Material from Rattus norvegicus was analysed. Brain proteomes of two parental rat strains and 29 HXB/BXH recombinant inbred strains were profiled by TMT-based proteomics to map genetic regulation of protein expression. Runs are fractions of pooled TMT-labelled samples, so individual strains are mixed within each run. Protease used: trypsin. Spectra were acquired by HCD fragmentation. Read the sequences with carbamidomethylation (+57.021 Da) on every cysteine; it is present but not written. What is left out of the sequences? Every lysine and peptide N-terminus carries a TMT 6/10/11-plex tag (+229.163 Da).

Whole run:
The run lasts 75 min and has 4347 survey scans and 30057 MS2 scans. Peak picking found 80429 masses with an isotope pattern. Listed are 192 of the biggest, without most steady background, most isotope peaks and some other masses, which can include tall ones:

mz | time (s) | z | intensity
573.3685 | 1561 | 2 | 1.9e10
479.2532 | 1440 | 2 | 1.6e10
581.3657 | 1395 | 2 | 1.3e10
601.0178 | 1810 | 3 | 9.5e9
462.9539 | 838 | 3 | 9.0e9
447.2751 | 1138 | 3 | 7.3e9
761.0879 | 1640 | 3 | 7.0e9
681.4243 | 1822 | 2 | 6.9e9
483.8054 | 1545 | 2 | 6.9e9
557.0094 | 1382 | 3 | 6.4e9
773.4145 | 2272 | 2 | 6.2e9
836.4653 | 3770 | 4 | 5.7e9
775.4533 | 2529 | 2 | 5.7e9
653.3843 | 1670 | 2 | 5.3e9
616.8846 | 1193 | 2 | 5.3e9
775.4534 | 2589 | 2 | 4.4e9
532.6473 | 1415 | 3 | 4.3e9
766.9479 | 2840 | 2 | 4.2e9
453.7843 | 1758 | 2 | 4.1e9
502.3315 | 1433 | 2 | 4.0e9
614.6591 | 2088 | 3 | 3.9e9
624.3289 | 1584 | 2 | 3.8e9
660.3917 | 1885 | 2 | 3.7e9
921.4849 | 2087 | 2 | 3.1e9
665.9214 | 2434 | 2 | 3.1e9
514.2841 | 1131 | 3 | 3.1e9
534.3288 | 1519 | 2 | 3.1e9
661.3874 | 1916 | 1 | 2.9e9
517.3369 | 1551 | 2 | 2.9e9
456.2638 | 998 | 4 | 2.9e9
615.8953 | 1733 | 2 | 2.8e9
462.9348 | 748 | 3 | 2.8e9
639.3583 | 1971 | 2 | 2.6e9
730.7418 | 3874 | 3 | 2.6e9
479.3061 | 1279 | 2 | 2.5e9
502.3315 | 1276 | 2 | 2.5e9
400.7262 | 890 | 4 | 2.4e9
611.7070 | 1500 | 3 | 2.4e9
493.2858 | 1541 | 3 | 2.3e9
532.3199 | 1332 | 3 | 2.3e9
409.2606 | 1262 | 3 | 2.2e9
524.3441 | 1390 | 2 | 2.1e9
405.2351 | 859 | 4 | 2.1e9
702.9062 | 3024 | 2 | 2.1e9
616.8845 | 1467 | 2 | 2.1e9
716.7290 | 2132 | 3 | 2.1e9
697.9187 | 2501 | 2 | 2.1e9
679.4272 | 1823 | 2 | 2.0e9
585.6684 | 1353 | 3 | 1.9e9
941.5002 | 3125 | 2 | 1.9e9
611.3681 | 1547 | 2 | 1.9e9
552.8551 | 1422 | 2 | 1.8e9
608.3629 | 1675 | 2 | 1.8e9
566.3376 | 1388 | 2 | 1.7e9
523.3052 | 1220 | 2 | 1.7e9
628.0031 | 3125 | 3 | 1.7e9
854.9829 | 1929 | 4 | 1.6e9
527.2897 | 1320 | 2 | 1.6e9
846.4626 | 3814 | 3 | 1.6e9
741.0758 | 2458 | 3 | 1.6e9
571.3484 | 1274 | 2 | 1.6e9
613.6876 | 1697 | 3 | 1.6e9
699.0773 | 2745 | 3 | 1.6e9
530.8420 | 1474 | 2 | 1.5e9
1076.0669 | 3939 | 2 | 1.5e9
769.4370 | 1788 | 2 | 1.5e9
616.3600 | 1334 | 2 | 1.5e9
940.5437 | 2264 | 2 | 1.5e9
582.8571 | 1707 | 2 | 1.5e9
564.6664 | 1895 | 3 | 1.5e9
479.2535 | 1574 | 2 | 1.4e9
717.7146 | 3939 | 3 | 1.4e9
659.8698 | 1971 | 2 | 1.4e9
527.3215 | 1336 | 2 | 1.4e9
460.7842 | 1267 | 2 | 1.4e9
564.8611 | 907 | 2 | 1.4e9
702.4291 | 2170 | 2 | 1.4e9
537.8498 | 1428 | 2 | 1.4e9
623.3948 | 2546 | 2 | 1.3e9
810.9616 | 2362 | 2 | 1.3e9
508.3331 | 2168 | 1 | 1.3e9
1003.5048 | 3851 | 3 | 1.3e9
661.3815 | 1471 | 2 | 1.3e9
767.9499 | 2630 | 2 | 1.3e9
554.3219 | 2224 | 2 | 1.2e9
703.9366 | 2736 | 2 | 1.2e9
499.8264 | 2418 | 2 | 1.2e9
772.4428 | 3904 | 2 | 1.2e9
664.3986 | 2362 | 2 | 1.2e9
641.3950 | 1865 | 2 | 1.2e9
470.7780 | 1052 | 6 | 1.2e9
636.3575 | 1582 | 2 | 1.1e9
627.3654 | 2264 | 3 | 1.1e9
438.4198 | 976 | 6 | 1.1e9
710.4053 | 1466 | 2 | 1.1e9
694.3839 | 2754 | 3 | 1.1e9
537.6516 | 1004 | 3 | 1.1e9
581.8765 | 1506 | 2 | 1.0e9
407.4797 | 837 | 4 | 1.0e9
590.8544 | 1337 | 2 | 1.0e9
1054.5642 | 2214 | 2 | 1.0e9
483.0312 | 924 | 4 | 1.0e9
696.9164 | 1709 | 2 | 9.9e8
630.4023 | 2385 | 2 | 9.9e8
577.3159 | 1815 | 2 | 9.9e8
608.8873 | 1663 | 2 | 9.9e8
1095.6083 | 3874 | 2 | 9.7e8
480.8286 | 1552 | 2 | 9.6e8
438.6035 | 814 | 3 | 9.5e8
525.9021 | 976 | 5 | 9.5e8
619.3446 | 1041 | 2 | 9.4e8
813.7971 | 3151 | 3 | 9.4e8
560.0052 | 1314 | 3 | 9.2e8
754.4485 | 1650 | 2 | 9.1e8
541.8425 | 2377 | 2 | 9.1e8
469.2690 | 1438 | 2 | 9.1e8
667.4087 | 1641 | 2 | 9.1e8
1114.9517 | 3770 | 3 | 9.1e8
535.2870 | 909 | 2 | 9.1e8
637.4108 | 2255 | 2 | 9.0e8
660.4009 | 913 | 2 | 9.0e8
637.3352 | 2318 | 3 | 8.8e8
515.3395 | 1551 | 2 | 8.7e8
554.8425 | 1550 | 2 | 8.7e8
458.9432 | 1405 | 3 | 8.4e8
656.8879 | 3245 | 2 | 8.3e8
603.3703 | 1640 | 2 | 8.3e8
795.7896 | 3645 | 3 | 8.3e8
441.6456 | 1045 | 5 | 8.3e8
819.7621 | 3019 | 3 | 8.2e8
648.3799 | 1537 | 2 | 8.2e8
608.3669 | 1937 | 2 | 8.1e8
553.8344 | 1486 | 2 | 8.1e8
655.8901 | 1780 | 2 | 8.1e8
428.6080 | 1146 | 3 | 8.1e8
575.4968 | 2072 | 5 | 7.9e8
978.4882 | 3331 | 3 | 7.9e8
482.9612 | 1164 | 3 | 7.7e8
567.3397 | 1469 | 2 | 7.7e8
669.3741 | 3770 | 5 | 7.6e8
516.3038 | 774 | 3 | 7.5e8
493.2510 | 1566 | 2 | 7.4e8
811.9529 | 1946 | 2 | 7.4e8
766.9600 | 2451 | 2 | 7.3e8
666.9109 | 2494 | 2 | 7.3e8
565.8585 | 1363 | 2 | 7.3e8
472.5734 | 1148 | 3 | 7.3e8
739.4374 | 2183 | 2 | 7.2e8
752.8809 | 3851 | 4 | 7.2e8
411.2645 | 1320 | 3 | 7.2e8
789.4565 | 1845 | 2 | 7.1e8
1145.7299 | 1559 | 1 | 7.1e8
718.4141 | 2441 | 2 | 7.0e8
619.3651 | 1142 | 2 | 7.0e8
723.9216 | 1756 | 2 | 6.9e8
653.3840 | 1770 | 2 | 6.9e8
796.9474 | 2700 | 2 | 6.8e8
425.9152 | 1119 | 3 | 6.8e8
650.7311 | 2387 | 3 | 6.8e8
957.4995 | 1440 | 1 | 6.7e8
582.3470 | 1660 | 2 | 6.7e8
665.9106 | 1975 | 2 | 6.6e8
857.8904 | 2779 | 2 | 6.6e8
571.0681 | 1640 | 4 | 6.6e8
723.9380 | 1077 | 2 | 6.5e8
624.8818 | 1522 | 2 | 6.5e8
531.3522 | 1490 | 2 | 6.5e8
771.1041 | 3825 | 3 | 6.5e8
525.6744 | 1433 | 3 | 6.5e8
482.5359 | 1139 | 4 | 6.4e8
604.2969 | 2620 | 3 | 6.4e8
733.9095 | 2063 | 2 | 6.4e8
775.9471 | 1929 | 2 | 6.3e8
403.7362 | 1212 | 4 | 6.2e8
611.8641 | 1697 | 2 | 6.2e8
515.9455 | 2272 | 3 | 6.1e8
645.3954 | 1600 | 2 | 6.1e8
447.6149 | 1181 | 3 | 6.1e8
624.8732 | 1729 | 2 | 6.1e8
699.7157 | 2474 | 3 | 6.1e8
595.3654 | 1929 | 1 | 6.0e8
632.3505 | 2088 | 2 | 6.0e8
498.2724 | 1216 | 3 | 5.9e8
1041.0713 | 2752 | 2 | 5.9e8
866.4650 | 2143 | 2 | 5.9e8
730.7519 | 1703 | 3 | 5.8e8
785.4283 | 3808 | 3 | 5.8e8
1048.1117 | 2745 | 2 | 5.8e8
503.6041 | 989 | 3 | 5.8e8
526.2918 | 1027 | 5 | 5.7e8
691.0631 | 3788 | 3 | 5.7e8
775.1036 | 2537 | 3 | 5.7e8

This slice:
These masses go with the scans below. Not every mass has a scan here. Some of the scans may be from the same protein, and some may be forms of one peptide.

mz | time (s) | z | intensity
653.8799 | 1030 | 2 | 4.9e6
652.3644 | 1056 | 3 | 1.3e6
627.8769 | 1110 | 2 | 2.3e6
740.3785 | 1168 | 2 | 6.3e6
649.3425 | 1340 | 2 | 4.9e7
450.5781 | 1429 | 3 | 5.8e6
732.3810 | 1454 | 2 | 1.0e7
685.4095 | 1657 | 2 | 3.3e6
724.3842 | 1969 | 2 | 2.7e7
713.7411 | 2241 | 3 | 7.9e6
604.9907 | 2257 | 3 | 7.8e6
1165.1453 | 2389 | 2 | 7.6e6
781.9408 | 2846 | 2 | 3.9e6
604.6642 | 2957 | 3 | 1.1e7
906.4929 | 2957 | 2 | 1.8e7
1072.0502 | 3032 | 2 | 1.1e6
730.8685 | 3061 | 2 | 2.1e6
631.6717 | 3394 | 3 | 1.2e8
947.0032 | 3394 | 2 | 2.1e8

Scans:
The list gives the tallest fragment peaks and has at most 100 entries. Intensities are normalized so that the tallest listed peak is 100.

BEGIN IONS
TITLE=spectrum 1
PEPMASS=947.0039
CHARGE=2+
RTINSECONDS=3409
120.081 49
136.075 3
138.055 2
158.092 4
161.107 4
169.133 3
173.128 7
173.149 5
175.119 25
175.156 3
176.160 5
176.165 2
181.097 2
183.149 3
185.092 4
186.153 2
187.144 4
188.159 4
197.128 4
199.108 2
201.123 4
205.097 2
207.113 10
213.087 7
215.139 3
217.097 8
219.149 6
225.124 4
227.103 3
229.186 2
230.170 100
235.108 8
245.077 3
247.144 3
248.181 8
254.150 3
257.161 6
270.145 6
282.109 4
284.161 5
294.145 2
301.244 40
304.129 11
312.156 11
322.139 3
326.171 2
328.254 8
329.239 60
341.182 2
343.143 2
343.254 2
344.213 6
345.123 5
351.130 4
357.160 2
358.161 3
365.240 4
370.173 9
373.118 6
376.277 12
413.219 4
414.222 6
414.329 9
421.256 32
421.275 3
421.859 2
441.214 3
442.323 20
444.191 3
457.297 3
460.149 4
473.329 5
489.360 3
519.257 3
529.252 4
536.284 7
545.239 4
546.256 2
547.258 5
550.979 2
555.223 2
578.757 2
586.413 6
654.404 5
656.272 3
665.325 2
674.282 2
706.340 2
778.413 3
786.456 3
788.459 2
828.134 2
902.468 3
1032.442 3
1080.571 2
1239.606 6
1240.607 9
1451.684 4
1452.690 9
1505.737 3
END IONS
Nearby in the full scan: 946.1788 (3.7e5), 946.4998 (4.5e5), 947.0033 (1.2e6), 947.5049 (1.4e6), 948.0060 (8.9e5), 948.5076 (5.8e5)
Candidate: VIPDCSLTLEDFVR - 0.99
Protein: PHD finger protein 24 (Phf24, A0A8I6GMB9)
Annotation:
120.081  imm F
158.092  y1-NH3+
175.119  y1+
230.170  intact tag
257.161  y2-NH3+
301.244  a1+
326.171  internal-IPD
329.239  b1+
358.161  internal-LED
373.118  internal-PDC
414.329  a2+
421.256  y3+
442.323  b2+
460.149  internal-PDCS
519.257  y4-NH3+
536.284  y4+
654.404  b4+
665.325  y5+
674.282  internal-PDCSLT
778.413  y6+
1239.606  y10+
1451.684  y12+

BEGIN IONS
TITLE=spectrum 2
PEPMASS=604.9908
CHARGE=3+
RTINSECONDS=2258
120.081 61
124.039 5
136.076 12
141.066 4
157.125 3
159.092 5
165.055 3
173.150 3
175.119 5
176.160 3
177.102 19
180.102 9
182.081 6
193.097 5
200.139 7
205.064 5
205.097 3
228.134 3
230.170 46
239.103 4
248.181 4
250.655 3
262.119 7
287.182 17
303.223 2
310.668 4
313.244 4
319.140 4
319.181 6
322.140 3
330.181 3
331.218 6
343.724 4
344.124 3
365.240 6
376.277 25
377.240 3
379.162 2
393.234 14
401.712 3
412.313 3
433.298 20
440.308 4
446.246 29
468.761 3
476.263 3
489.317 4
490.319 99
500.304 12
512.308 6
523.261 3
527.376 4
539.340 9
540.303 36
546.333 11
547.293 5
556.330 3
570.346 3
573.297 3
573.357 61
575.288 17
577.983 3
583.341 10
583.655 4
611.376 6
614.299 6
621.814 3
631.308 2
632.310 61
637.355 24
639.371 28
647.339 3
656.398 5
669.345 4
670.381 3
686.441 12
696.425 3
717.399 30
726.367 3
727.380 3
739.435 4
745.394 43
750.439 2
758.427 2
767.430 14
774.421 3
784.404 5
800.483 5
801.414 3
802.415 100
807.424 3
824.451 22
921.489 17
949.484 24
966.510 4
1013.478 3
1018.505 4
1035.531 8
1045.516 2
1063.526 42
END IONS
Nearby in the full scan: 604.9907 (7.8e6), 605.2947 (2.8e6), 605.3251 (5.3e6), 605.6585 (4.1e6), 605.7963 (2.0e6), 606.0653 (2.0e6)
Candidate: TDEGLGFNIM[Oxidation]GGK - 0.99
Protein: Protein lin-7 homolog B (Lin7b, Q9Z252)
Annotation:
120.081  imm F
177.102  internal-GF-CO
200.139  internal-NI-CO
205.064  internal-M[Oxidation]G
205.097  internal-GF
228.134  internal-NI
230.170  intact tag
262.119  internal-FN
287.182  y4-CH4SO++
303.223  a1+
310.668  y4-NH3++
319.140  internal-GFN
319.181  y4++
331.218  b1+
376.277  y1+
433.298  y2+
446.246  b2+
490.319  y3+
547.293  a3+
573.357  y4-CH4SO+
575.288  b3+
583.655  precursor-CH4SO+++
614.299  b4-H2O+
632.310  b4+
637.355  y4+
686.441  y5-CH4SO+
717.399  a5+
727.380  b5-H2O+
745.394  b5+
750.439  y5+
774.421  a6+
784.404  b6-H2O+
800.483  y6-CH4SO+
802.415  b6+
921.489  a7+
949.484  b7+
1035.531  a8+
1045.516  b8-H2O+
1063.526  b8+

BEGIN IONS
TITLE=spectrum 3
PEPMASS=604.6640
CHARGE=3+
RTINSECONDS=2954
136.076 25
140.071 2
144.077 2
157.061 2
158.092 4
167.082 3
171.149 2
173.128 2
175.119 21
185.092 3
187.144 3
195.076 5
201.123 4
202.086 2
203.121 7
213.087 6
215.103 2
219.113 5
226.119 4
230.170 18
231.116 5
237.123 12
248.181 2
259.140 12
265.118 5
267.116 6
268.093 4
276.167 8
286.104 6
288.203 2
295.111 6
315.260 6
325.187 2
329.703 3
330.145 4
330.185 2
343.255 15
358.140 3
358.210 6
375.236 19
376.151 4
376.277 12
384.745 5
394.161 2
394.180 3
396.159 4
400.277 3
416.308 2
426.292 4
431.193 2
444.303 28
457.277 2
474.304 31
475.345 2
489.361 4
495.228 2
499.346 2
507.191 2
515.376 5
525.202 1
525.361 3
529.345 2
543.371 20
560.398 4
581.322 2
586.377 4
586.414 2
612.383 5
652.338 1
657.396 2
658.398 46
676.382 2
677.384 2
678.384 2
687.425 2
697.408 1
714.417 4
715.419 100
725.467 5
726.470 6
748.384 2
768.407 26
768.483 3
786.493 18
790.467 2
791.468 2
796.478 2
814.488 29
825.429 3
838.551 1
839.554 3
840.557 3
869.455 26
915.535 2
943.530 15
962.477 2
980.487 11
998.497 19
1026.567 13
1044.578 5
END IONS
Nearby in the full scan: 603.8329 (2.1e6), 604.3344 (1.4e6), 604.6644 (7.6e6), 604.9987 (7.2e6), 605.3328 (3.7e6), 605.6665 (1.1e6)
Candidate: LTVDGVETYMVVTR - 0.99
Protein: Phosphatidylinositol 5-phosphate 4-kinase type-2 beta (Pip4k2b, O88377)
Annotation:
136.076  imm Y
158.092  y1-NH3+
173.128  internal-TV-CO
175.119  y1+
201.123  internal-TV
203.121  internal-MV-CO
215.103  internal-VD
230.170  intact tag
231.116  internal-MV
237.123  internal-TY-CO
259.140  y2-NH3+
265.118  internal-TY
267.116  internal-YM-CO
276.167  y2+
295.111  internal-YM
315.260  a1+
330.185  internal-MVV
343.255  b1+
358.210  y3-NH3+
375.236  y3+
376.151  internal-ETY-H2O
394.161  internal-ETY
394.180  internal-YMV
396.159  internal-TYM
416.308  a2+
426.292  b2-H2O+
444.303  b2+
457.277  y4-NH3+
474.304  y4+
495.228  internal-TYMV
515.376  a3+
525.202  internal-ETYM
525.361  b3-H2O+
543.371  b3+
658.398  b4+
687.425  a5+
697.408  b5-H2O+
715.419  b5+
768.407  y6+
786.493  a6+
796.478  b6-H2O+
814.488  b6+
869.455  y7+
915.535  a7+
943.530  b7+
980.487  y8-H2O+
998.497  y8+
1026.567  b8-H2O+
1044.578  b8+

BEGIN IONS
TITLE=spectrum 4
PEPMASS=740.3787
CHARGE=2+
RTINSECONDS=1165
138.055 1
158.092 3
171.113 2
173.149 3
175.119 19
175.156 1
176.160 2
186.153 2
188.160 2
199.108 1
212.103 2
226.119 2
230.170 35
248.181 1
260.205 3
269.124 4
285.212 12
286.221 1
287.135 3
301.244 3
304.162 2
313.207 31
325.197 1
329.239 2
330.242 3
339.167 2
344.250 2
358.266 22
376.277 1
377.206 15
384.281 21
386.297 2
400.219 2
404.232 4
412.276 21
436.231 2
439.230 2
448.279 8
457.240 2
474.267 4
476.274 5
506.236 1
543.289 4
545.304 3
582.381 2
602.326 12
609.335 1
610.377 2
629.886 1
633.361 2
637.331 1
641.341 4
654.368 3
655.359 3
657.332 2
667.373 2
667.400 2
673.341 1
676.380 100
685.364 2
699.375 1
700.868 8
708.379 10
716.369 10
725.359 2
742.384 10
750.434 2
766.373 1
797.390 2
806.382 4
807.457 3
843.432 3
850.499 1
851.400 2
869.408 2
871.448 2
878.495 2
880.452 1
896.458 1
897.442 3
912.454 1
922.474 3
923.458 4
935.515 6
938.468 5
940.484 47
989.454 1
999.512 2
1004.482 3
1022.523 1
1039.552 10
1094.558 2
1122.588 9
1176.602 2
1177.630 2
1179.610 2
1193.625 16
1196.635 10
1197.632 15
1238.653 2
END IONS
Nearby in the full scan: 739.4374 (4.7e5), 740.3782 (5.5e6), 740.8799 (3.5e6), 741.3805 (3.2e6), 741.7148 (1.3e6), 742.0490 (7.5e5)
Candidate: M[Oxidation]VPTGM[Oxidation]GAGLER - 0.90
Protein: Heterogeneous nuclear ribonucleoprotein M (Hnrnpm, Q62826)
Annotation:
158.092  y1-NH3+
175.119  y1+
230.170  intact tag
287.135  y2-NH3+
304.162  y2+
377.206  b1+
400.219  y3-NH3+
412.276  b2-CH4SO+
448.279  a2+
457.240  y4-NH3+
474.267  y4+
476.274  b2+
545.304  y5+
602.326  y6+
610.377  b4-CH4SO+
667.400  b5-CH4SO+
685.364  y7-CH4SO+
708.379  precursor-CH4SO++
742.384  y8-CH4SO+
806.382  y8+
843.432  y9-CH4SO+
940.484  y10-CH4SO+
999.512  b9-CH4SO+
1004.482  y10+
1039.552  y11-CH4SO+
1176.602  b10+

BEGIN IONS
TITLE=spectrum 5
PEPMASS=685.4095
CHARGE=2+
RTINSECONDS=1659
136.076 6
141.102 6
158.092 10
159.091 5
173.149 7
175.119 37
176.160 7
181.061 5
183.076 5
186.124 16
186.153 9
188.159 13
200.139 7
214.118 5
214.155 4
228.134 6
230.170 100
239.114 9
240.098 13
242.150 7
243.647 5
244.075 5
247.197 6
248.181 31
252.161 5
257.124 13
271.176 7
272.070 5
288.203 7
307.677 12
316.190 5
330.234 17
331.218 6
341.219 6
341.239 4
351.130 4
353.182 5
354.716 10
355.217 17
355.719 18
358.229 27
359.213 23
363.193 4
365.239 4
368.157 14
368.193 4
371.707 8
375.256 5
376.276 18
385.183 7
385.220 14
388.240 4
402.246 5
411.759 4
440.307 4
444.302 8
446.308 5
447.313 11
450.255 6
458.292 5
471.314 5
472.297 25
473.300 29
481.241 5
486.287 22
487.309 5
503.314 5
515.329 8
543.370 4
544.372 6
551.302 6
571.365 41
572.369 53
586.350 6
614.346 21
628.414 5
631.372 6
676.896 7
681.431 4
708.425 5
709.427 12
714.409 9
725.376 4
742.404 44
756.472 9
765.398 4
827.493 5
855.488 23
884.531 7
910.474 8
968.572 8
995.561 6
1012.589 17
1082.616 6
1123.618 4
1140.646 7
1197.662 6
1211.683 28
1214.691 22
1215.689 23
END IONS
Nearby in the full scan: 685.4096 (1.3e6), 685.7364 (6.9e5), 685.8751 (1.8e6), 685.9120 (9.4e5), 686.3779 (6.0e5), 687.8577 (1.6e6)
Candidate: QQQQLLNLR - 0.99
Protein: 1-phosphatidylinositol 4,5-bisphosphate phosphodiesterase beta-1 (Plcb1, P10687)
Annotation:
158.092  y1-NH3+
175.119  y1+
230.170  intact tag
271.176  y2-NH3+
288.203  y2+
330.234  a1+
341.219  internal-LLN
358.229  b1+
385.183  internal-QQQ
385.220  y3-NH3+
402.246  y3+
458.292  a2+
486.287  b2+
515.329  y4+
586.350  a3+
614.346  b3+
628.414  y5+
676.896  precursor-NH3++
714.409  a4+
725.376  b4-NH3+
742.404  b4+
756.472  y6+
827.493  a5+
855.488  b5+
884.531  y7+
968.572  b6+
995.561  y8-NH3+
1012.589  y8+
1082.616  b7+

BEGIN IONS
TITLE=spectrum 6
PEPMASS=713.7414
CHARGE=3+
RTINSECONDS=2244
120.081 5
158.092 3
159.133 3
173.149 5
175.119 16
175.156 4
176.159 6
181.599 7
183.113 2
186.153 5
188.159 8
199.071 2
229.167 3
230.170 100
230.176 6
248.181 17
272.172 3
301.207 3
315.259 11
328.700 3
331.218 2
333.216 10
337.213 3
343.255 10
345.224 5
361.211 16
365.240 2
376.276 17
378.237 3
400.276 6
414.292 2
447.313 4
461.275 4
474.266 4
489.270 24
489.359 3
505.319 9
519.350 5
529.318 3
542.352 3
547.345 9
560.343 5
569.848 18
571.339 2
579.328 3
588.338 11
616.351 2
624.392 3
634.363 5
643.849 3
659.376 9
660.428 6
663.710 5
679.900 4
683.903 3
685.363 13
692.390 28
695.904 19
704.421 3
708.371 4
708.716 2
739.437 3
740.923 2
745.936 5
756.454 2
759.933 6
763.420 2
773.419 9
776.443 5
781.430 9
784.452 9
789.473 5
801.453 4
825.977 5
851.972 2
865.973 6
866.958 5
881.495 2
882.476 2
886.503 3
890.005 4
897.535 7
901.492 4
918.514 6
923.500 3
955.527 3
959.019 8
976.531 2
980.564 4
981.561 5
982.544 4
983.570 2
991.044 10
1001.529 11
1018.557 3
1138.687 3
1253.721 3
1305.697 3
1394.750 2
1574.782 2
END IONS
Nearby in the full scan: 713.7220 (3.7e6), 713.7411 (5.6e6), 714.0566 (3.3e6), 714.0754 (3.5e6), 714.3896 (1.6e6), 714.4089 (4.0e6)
Candidate: MQVANIDKFEEK - 0.99
Protein: Mitochondrial inner membrane m-AAA protease component paraplegin (Spg7, Q7TT47)
Annotation:
120.081  imm F
230.170  intact tag
333.216  a1+
361.211  b1+
376.276  y1+
461.275  a2+
489.270  b2+
505.319  y2+
560.343  a3+
569.848  y5++
588.338  b3+
616.351  y3-H2O+
634.363  y3+
659.376  b4+
679.900  b8++
683.903  y7++
740.923  y8++
763.420  y4-H2O+
773.419  b5+
776.443  y9++
781.430  y4+
825.977  y10++
881.495  y11-NH3++
882.476  b11++
886.503  b6+
890.005  y11++
1001.529  b7+
1138.687  y5+
1253.721  y6+
Further peaks fit a co-eluting peptide: LGFLEEKDQM[Oxidation]EAVR (3+), giving y1+ 175.119, y3+ 345.224, b2+ 400.276, y4+ 474.266, b3+ 547.345, b4+ 660.428, b5+ 789.473, b6+ 918.514

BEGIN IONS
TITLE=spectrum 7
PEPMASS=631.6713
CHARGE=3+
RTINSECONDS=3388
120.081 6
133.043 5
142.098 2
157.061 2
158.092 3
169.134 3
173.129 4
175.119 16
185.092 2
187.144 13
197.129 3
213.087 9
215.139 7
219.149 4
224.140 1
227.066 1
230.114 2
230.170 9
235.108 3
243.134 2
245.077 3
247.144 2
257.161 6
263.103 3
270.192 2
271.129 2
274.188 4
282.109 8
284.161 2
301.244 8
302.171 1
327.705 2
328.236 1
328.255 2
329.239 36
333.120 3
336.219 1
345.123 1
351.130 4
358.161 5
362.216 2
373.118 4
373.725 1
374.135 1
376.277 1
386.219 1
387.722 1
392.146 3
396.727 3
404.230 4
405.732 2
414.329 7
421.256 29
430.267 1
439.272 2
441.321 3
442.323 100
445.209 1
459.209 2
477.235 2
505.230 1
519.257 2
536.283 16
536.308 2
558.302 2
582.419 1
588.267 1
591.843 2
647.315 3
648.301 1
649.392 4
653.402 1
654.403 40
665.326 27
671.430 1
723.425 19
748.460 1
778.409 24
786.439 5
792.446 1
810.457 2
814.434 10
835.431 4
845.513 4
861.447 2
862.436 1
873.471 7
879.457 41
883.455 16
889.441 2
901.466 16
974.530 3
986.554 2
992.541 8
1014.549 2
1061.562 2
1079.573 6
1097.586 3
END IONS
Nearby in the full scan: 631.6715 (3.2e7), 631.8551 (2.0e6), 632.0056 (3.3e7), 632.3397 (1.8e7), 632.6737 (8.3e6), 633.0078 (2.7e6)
The same neutral mass as scan 1, in a different charge state and at about the same time. Recurring here: scan 1's b1+, b2+, b4+, y1+, y3+, y4+, y5+ and y6+.
Candidate: VIPDCSLTLEDFVR - 0.99
Protein: PHD finger protein 24 (Phf24, A0A8I6GMB9)
Annotation:
120.081  imm F
133.043  imm C(cam)
158.092  y1-NH3+
175.119  y1+
185.092  internal-PD-CO
187.144  internal-LT-CO
197.129  internal-LT-H2O
213.087  internal-PD
215.139  internal-LT
219.149  internal-FV-CO
227.066  internal-ED-H2O
230.170  intact tag
235.108  internal-DF-CO
243.134  internal-LE
245.077  internal-ED
247.144  internal-FV
257.161  y2-NH3+
263.103  internal-DF
274.188  y2+
284.161  internal-SLT-H2O
301.244  a1+
302.171  internal-SLT
329.239  b1+
358.161  internal-LED
373.118  internal-PDC
374.135  internal-EDF-H2O
392.146  internal-EDF
404.230  y3-NH3+
414.329  a2+
421.256  y3+
442.323  b2+
459.209  internal-TLED
505.230  internal-LEDF
519.257  y4-NH3+
536.283  y4+
647.315  y5-H2O+
648.301  y5-NH3+
654.403  b4+
665.326  y5+
778.409  y6+
786.439  a5+
814.434  b5+
861.447  y7-H2O+
862.436  y7-NH3+
873.471  a6+
879.457  y7+
883.455  b6-H2O+
901.466  b6+
974.530  y8-H2O+
986.554  a7+
992.541  y8+
1014.549  b7+
1061.562  y9-H2O+
1079.573  y9+
1097.586  b8-H2O+

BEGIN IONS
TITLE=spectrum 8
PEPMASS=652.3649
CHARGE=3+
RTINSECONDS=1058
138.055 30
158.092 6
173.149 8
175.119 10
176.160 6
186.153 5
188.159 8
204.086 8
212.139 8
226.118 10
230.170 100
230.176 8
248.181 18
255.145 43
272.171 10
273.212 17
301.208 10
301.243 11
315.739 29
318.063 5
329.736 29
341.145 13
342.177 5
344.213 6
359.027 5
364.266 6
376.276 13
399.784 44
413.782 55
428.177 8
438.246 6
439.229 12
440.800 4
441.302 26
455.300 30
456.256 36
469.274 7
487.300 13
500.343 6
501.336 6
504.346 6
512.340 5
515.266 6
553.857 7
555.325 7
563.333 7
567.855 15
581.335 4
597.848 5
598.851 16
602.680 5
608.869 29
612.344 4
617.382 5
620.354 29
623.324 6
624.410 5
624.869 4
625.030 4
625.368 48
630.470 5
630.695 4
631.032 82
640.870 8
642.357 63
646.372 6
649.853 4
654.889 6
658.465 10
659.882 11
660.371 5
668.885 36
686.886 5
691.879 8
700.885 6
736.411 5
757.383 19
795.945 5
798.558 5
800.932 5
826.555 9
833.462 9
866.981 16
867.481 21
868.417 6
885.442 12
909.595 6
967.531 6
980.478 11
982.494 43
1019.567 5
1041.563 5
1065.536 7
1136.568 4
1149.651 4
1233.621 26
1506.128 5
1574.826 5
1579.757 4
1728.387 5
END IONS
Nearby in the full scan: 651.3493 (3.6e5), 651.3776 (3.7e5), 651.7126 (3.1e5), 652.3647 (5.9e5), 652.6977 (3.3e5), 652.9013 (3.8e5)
Candidate: AKPAM[Oxidation]PQDSVPSPR - 0.99
Protein: ATP-citrate synthase (Acly, P16638)
Annotation:
158.092  y1-NH3+
175.119  y1+
230.170  intact tag
255.145  y2-NH3+
272.171  y2+
273.212  a1+
301.208  b1+
329.736  b2++
341.145  internal-PQD
342.177  y3-NH3+
413.782  b4++
428.177  internal-PQDS
438.246  y4-H2O+
439.229  y4-NH3+
456.256  y4+
487.300  b5++
555.325  y5+
630.470  a2+
631.032  precursor-CH4SO+++
642.357  y6+
658.465  b2+
691.879  b9-H2O++
700.885  b9++
757.383  y7+
798.558  a4+
826.555  b4+
833.462  b12-H2O++
868.417  y8-NH3+
885.442  y8+
909.595  b5-CH4SO+
982.494  y9+
1065.536  y10-CH4SO+
1136.568  y11-CH4SO+
1233.621  y12-CH4SO+

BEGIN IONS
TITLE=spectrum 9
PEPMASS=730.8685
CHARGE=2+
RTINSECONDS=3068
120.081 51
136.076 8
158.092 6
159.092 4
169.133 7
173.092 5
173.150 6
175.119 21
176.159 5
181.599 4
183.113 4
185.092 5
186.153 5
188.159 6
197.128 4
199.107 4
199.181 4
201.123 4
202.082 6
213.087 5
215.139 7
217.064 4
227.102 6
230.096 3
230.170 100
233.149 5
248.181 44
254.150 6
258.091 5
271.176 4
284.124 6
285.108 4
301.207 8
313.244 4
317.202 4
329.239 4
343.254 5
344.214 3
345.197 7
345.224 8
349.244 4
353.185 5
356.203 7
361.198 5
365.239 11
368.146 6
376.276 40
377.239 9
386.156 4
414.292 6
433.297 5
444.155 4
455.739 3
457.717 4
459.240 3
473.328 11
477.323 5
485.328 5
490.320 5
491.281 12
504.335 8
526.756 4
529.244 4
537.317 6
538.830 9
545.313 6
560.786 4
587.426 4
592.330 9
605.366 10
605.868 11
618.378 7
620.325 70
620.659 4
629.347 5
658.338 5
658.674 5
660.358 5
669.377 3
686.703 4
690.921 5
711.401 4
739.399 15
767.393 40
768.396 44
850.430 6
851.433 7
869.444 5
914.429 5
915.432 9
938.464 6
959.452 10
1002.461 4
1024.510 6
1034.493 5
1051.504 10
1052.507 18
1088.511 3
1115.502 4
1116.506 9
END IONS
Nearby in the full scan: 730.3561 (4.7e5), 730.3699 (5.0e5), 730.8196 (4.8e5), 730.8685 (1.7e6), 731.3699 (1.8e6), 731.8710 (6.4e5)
Candidate: FNEFM[Oxidation]SNILT - 0.99
Protein: Phosphatidylinositol 5-phosphate 4-kinase type-2 beta (Pip4k2b, O88377)
Annotation:
120.081  imm F
215.139  y2-H2O+
230.170  intact tag
233.149  y2+
349.244  a1+
377.239  b1+
491.281  b2+
592.330  a3+
620.325  b3+
739.399  a4+
767.393  b4+
850.430  b5-CH4SO+
851.433  b5-CH4SO+ iso1
914.429  b5+
1051.504  b7-CH4SO+
1115.502  b7+

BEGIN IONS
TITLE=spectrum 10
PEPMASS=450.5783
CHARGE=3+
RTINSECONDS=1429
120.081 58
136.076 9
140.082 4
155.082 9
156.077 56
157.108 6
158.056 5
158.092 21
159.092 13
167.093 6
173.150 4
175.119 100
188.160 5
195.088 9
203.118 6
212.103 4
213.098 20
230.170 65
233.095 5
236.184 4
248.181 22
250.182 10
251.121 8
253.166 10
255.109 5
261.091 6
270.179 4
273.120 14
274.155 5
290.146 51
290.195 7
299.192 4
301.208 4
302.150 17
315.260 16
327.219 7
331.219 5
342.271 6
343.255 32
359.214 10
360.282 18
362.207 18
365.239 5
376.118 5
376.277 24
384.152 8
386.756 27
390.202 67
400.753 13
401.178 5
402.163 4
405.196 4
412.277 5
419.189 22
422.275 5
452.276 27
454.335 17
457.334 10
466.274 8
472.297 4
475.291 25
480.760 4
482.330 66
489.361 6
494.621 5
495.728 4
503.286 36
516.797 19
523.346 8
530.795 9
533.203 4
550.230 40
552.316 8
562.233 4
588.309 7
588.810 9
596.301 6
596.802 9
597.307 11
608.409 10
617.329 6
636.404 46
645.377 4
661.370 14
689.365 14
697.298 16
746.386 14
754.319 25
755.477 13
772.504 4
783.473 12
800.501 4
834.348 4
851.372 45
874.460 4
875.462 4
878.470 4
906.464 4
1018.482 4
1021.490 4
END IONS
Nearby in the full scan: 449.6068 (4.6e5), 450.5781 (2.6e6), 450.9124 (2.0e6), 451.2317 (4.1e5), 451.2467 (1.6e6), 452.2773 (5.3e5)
Candidate: LRPGFMEDR - 0.99
Protein: DBIRD complex subunit ZNF326 (Zfp326, A0ABK0LL74)
Annotation:
120.081  imm F
155.082  internal-PG
157.108  y1-H2O+
158.092  y1-NH3+
175.119  y1+
230.170  intact tag
233.095  internal-ME-CO
250.182  b2++
261.091  internal-ME
273.120  y2-NH3+
290.146  y2+
290.195  b3-NH3++
302.150  internal-PGF
315.260  a1+
327.219  b4++
343.255  b1+
376.118  internal-MED
400.753  b5++
401.178  y3-H2O+
402.163  y3-NH3+
419.189  y3+
466.274  b6++
482.330  b2-NH3+
495.728  y8-NH3++
530.795  b7++
533.203  y4-NH3+
550.230  y4+
562.233  internal-PGFME
588.309  b8++
588.810  b8++ iso1
636.404  b4-NH3+
697.298  y5+
754.319  y6+
772.504  a5+
783.473  b5-NH3+
800.501  b5+
834.348  y7-NH3+
851.372  y7+

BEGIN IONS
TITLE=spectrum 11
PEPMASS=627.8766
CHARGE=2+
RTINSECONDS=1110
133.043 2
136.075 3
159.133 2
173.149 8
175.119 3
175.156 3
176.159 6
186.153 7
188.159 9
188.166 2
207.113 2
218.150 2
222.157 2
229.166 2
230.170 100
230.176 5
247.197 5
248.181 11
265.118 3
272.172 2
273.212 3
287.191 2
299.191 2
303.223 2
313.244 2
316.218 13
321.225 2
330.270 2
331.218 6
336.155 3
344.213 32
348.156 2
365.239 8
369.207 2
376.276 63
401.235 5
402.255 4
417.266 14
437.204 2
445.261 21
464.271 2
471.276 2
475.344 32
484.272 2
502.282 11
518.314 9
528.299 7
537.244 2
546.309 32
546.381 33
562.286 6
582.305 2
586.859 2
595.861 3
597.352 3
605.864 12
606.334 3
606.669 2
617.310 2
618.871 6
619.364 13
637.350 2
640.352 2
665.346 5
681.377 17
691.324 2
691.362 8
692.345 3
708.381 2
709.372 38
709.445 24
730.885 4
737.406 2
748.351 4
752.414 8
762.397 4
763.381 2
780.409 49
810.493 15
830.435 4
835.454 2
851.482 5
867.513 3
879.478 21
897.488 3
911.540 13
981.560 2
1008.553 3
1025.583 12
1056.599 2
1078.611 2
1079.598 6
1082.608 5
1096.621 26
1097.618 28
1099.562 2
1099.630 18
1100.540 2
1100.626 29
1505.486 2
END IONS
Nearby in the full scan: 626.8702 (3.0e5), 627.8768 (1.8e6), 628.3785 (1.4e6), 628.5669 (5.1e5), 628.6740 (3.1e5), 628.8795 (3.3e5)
Candidate: NTTYAVK - 0.99
Protein: Interleukin-1 receptor-associated kinase 1 (Irak1, A0A0G2JYX9)
Annotation:
136.075  imm Y
230.170  intact tag
265.118  internal-TY
316.218  a1+
336.155  internal-TYA
344.213  b1+
376.276  y1+
417.266  a2+
437.204  internal-TTYA
445.261  b2+
475.344  y2+
518.314  a3+
528.299  b3-H2O+
546.309  b3+
546.381  y3+
618.871  precursor-H2O++
619.364  precursor-NH3++
681.377  a4+
691.362  b4-H2O+
692.345  b4-NH3+
709.372  b4+
709.445  y4+
752.414  a5+
762.397  b5-H2O+
763.381  b5-NH3+
780.409  b5+
810.493  y5+
851.482  a6+
879.478  b6+
911.540  y6+

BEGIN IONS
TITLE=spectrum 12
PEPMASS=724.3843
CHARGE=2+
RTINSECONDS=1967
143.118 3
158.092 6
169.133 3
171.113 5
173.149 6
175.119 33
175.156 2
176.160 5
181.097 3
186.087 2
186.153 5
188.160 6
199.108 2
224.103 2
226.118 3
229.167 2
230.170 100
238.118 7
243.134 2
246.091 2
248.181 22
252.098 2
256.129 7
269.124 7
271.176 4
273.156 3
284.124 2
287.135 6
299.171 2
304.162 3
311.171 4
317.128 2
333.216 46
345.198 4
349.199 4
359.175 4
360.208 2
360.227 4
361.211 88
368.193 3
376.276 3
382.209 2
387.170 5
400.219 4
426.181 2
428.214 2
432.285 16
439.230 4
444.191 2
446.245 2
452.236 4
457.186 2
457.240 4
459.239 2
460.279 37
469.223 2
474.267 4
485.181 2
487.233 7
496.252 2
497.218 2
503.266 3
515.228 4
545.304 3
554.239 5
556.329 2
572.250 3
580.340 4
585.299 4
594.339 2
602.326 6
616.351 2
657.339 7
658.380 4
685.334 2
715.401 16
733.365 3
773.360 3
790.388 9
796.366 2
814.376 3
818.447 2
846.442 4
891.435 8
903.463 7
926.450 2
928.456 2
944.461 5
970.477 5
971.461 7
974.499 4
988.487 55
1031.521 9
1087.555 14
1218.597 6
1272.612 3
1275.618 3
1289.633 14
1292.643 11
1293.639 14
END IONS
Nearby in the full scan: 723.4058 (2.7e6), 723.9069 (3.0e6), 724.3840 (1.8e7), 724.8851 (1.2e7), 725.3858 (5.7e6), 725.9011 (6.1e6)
Relative to scan 4, the neutral mass is about 31.99 Da lighter. The peaks in common include that scan's y1+, y2+, y4+, y5+ and y6+.
Candidate: MVPTGMGAGLER - 0.99
Protein: Heterogeneous nuclear ribonucleoprotein M (Hnrnpm, Q62826)
Annotation:
143.118  internal-GL-CO
158.092  y1-NH3+
171.113  internal-GL
175.119  y1+
181.097  internal-PT-H2O
186.087  internal-GAG
199.108  internal-PT
230.170  intact tag
238.118  internal-PTG-H2O
243.134  internal-LE
246.091  internal-GMG
256.129  internal-PTG
287.135  y2-NH3+
299.171  internal-GAGL
304.162  y2+
317.128  internal-GMGA
333.216  a1+
361.211  b1+
387.170  internal-PTGM
400.219  y3-NH3+
432.285  a2+
444.191  internal-PTGMG
457.240  y4-NH3+
460.279  b2+
474.267  y4+
515.228  internal-PTGMGA
545.304  y5+
585.299  y6-NH3+
602.326  y6+
658.380  b4+
715.401  b5+
733.365  y7+
773.360  y8-NH3+
790.388  y8+
818.447  a6+
846.442  b6+
891.435  y9+
903.463  b7+
970.477  y10-H2O+
971.461  y10-NH3+
974.499  b8+
988.487  y10+
1031.521  b9+
1087.555  y11+

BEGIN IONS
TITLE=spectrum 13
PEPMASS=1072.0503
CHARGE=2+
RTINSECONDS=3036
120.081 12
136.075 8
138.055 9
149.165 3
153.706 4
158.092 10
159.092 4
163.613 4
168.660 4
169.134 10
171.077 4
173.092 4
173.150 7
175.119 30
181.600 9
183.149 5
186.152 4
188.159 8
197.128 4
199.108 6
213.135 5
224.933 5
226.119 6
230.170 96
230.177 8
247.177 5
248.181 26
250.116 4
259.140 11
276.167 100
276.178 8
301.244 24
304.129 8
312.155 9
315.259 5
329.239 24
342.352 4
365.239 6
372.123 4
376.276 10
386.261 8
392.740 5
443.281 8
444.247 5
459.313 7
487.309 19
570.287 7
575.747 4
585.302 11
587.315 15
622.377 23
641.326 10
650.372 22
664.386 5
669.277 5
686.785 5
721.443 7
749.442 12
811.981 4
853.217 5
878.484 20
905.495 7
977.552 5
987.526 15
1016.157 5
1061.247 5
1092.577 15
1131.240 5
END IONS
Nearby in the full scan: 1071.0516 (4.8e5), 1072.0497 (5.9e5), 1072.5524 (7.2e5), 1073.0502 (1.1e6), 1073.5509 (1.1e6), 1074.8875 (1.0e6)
Candidate: VGTYVEVDM[Oxidation]FGLPVDTR - 0.99
Protein: 1-phosphatidylinositol 4,5-bisphosphate phosphodiesterase beta-1 (Plcb1, P10687)
Annotation:
120.081  imm F
136.075  imm Y
158.092  y1-NH3+
169.134  internal-PV-CO
175.119  y1+
197.128  internal-PV
230.170  intact tag
259.140  y2-NH3+
276.167  y2+
301.244  a1+
312.155  internal-PVD
329.239  b1+
386.261  b2+
459.313  a3+
487.309  b3+
570.287  y5-NH3+
587.315  y5+
622.377  a4+
650.372  b4+
721.443  a5+
749.442  b5+
878.484  b6+
977.552  b7+
987.526  y9-CH4SO+
1092.577  b8+

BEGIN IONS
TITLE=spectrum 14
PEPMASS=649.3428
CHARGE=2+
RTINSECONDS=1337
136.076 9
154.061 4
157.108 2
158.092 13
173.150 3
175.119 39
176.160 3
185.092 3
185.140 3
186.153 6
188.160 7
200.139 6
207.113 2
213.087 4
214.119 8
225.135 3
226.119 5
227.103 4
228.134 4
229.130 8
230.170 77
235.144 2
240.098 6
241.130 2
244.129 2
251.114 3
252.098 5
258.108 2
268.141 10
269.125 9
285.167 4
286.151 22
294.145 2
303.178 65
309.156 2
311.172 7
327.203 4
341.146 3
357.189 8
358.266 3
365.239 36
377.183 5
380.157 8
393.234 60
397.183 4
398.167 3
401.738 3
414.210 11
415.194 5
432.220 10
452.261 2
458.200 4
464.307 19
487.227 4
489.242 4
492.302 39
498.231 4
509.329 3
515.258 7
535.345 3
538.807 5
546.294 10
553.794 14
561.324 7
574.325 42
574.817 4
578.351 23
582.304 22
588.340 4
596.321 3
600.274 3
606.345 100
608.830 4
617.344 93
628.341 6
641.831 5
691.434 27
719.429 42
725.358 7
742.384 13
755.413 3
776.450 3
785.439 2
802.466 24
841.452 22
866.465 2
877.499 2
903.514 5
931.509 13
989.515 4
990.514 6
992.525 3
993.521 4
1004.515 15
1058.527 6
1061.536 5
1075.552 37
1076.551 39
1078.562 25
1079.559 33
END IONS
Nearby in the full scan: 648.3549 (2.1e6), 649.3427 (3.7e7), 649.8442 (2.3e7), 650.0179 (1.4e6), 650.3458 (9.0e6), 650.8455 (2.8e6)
Candidate: YVNLM[Oxidation]EQR - 0.99
Protein: 1-phosphatidylinositol 4,5-bisphosphate phosphodiesterase beta-1 (Plcb1, P10687)
Annotation:
136.076  imm Y
157.108  y1-H2O+
158.092  y1-NH3+
175.119  y1+
230.170  intact tag
285.167  y2-H2O+
286.151  y2-NH3+
303.178  y2+
327.203  internal-VNL
365.239  a1+
393.234  b1+
414.210  y3-H2O+
415.194  y3-NH3+
432.220  y3+
464.307  a2+
492.302  b2+
515.258  y4-CH4SO+
578.351  a3+
588.340  b3-H2O+
606.345  b3+
617.344  precursor-CH4SO++
628.341  y5-CH4SO+
691.434  a4+
719.429  b4+
742.384  y6-CH4SO+
802.466  b5-CH4SO+
841.452  y7-CH4SO+
866.465  b5+
931.509  b6-CH4SO+

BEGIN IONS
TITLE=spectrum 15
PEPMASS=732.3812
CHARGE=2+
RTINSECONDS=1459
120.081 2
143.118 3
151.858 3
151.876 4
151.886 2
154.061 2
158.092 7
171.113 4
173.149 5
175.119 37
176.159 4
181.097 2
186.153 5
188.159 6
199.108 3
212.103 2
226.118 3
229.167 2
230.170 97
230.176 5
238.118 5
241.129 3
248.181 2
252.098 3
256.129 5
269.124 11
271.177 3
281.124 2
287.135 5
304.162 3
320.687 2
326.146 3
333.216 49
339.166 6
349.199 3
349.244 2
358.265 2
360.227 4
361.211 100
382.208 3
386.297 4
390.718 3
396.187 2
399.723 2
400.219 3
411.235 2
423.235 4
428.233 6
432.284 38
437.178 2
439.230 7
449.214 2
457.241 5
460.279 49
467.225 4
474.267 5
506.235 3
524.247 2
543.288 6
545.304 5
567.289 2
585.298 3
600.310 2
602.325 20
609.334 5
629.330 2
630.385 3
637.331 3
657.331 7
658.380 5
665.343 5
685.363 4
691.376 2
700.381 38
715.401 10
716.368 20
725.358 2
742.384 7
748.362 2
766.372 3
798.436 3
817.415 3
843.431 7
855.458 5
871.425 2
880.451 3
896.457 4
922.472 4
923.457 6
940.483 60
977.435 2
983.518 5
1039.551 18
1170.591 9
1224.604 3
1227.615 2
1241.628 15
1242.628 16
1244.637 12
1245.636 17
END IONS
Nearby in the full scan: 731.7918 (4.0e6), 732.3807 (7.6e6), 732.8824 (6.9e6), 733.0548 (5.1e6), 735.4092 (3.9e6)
Against scan 4, this peptide measures about 15.99 Da lighter. Shared peaks include scan 4's y1+, y2+, y4+, y5+ and y6+. Shifted by that mass: that scan's b1+ to 361.211, b2+ to 460.279.
Candidate: MVPTGM[Oxidation]GAGLER - 0.99
Protein: Heterogeneous nuclear ribonucleoprotein M (Hnrnpm, Q62826)
Annotation:
158.092  y1-NH3+
175.119  y1+
230.170  intact tag
238.118  internal-PTG-H2O
256.129  internal-PTG
287.135  y2-NH3+
304.162  y2+
333.216  a1+
361.211  b1+
400.219  y3-NH3+
432.284  a2+
457.241  y4-NH3+
460.279  b2+
474.267  y4+
545.304  y5+
585.298  y6-NH3+
602.325  y6+
630.385  a4+
658.380  b4+
685.363  y7-CH4SO+
700.381  precursor-CH4SO++
715.401  b5+
742.384  y8-CH4SO+
798.436  b6-CH4SO+
843.431  y9-CH4SO+
855.458  b7-CH4SO+
940.483  y10-CH4SO+
983.518  b9-CH4SO+
1039.551  y11-CH4SO+

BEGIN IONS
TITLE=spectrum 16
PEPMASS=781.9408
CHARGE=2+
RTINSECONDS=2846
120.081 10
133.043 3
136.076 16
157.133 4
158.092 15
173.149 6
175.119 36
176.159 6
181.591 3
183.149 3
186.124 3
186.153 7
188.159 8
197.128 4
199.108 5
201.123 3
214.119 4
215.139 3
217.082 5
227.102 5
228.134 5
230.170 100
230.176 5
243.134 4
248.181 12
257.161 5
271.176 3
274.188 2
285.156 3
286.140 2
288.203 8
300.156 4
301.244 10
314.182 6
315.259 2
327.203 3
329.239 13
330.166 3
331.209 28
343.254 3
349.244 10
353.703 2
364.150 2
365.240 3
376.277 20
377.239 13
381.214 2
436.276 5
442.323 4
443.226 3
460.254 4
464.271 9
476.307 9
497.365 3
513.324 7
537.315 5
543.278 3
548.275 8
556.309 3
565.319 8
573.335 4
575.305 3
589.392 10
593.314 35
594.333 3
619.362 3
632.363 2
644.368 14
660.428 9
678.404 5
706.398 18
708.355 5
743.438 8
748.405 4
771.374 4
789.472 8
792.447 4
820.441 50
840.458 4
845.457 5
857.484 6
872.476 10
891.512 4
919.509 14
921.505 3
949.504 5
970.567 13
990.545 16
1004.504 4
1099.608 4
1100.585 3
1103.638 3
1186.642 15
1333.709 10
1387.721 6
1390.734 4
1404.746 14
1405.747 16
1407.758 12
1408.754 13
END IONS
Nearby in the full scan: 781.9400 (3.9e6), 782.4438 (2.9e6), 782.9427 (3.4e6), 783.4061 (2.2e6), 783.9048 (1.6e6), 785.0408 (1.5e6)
Candidate: FSEINVALEGVR - 0.99
Protein: EF-hand domain family, member D1 (Efhd1, D4A9T5)
Annotation:
120.081  imm F
158.092  y1-NH3+
175.119  y1+
186.124  internal-NV-CO
214.119  internal-NV
215.139  internal-EI-CO
217.082  internal-SE
228.134  internal-IN
230.170  intact tag
243.134  internal-EI
257.161  y2-NH3+
274.188  y2+
285.156  internal-NVA
286.140  internal-EGV
300.156  internal-LEG
314.182  y3-NH3+
327.203  internal-INV
330.166  internal-SEI
331.209  y3+
349.244  a1+
377.239  b1+
436.276  a2+
443.226  y4-NH3+
460.254  y4+
464.271  b2+
556.309  y5-NH3+
565.319  a3+
573.335  y5+
575.305  b3-H2O+
593.314  b3+
644.368  y6+
678.404  a4+
706.398  b4+
743.438  y7+
792.447  a5+
820.441  b5+
840.458  y8-NH3+
857.484  y8+
891.512  a6+
919.509  b6+
970.567  y9+
990.545  b7+
1099.608  y10+
1103.638  b8+
1186.642  y11+

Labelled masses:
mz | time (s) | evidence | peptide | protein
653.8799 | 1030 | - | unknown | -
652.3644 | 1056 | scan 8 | AKPAM[Oxidation]PQDSVPSPR | Acly
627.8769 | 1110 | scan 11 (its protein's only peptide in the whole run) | NTTYAVK | Irak1 (rests on one peptide)
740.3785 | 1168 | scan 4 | M[Oxidation]VPTGM[Oxidation]GAGLER | Hnrnpm
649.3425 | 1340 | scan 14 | YVNLM[Oxidation]EQR | Plcb1
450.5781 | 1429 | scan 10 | LRPGFMEDR | Zfp326
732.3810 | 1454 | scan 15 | MVPTGM[Oxidation]GAGLER | Hnrnpm
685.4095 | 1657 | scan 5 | QQQQLLNLR | Plcb1
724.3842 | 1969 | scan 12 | MVPTGMGAGLER | Hnrnpm
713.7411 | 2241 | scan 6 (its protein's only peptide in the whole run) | MQVANIDKFEEK | Spg7 (rests on one peptide)
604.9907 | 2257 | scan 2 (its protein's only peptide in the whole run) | TDEGLGFNIM[Oxidation]GGK | Lin7b (rests on one peptide)
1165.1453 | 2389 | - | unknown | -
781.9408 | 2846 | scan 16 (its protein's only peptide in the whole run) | FSEINVALEGVR | Efhd1 (rests on one peptide)
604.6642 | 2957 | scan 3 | LTVDGVETYMVVTR | Pip4k2b
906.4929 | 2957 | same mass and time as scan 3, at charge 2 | LTVDGVETYMVVTR | Pip4k2b
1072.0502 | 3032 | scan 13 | VGTYVEVDM[Oxidation]FGLPVDTR | Plcb1
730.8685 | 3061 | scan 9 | FNEFM[Oxidation]SNILT | Pip4k2b
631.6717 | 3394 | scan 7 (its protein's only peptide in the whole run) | VIPDCSLTLEDFVR | Phf24 (rests on one peptide)
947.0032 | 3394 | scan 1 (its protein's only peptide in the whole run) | VIPDCSLTLEDFVR | Phf24 (rests on one peptide)

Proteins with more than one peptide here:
- Scans 3 and 9: 2 peptides of Phosphatidylinositol 5-phosphate 4-kinase type-2 beta (Pip4k2b, O88377). These scans cover residues 189-202 and 407-416 of its 416 residues.
- Scans 5, 13 and 14: 3 peptides of 1-phosphatidylinositol 4,5-bisphosphate phosphodiesterase beta-1 (Plcb1, P10687). These scans cover residues 693-709, 816-823 and 1012-1020 of its 1216 residues.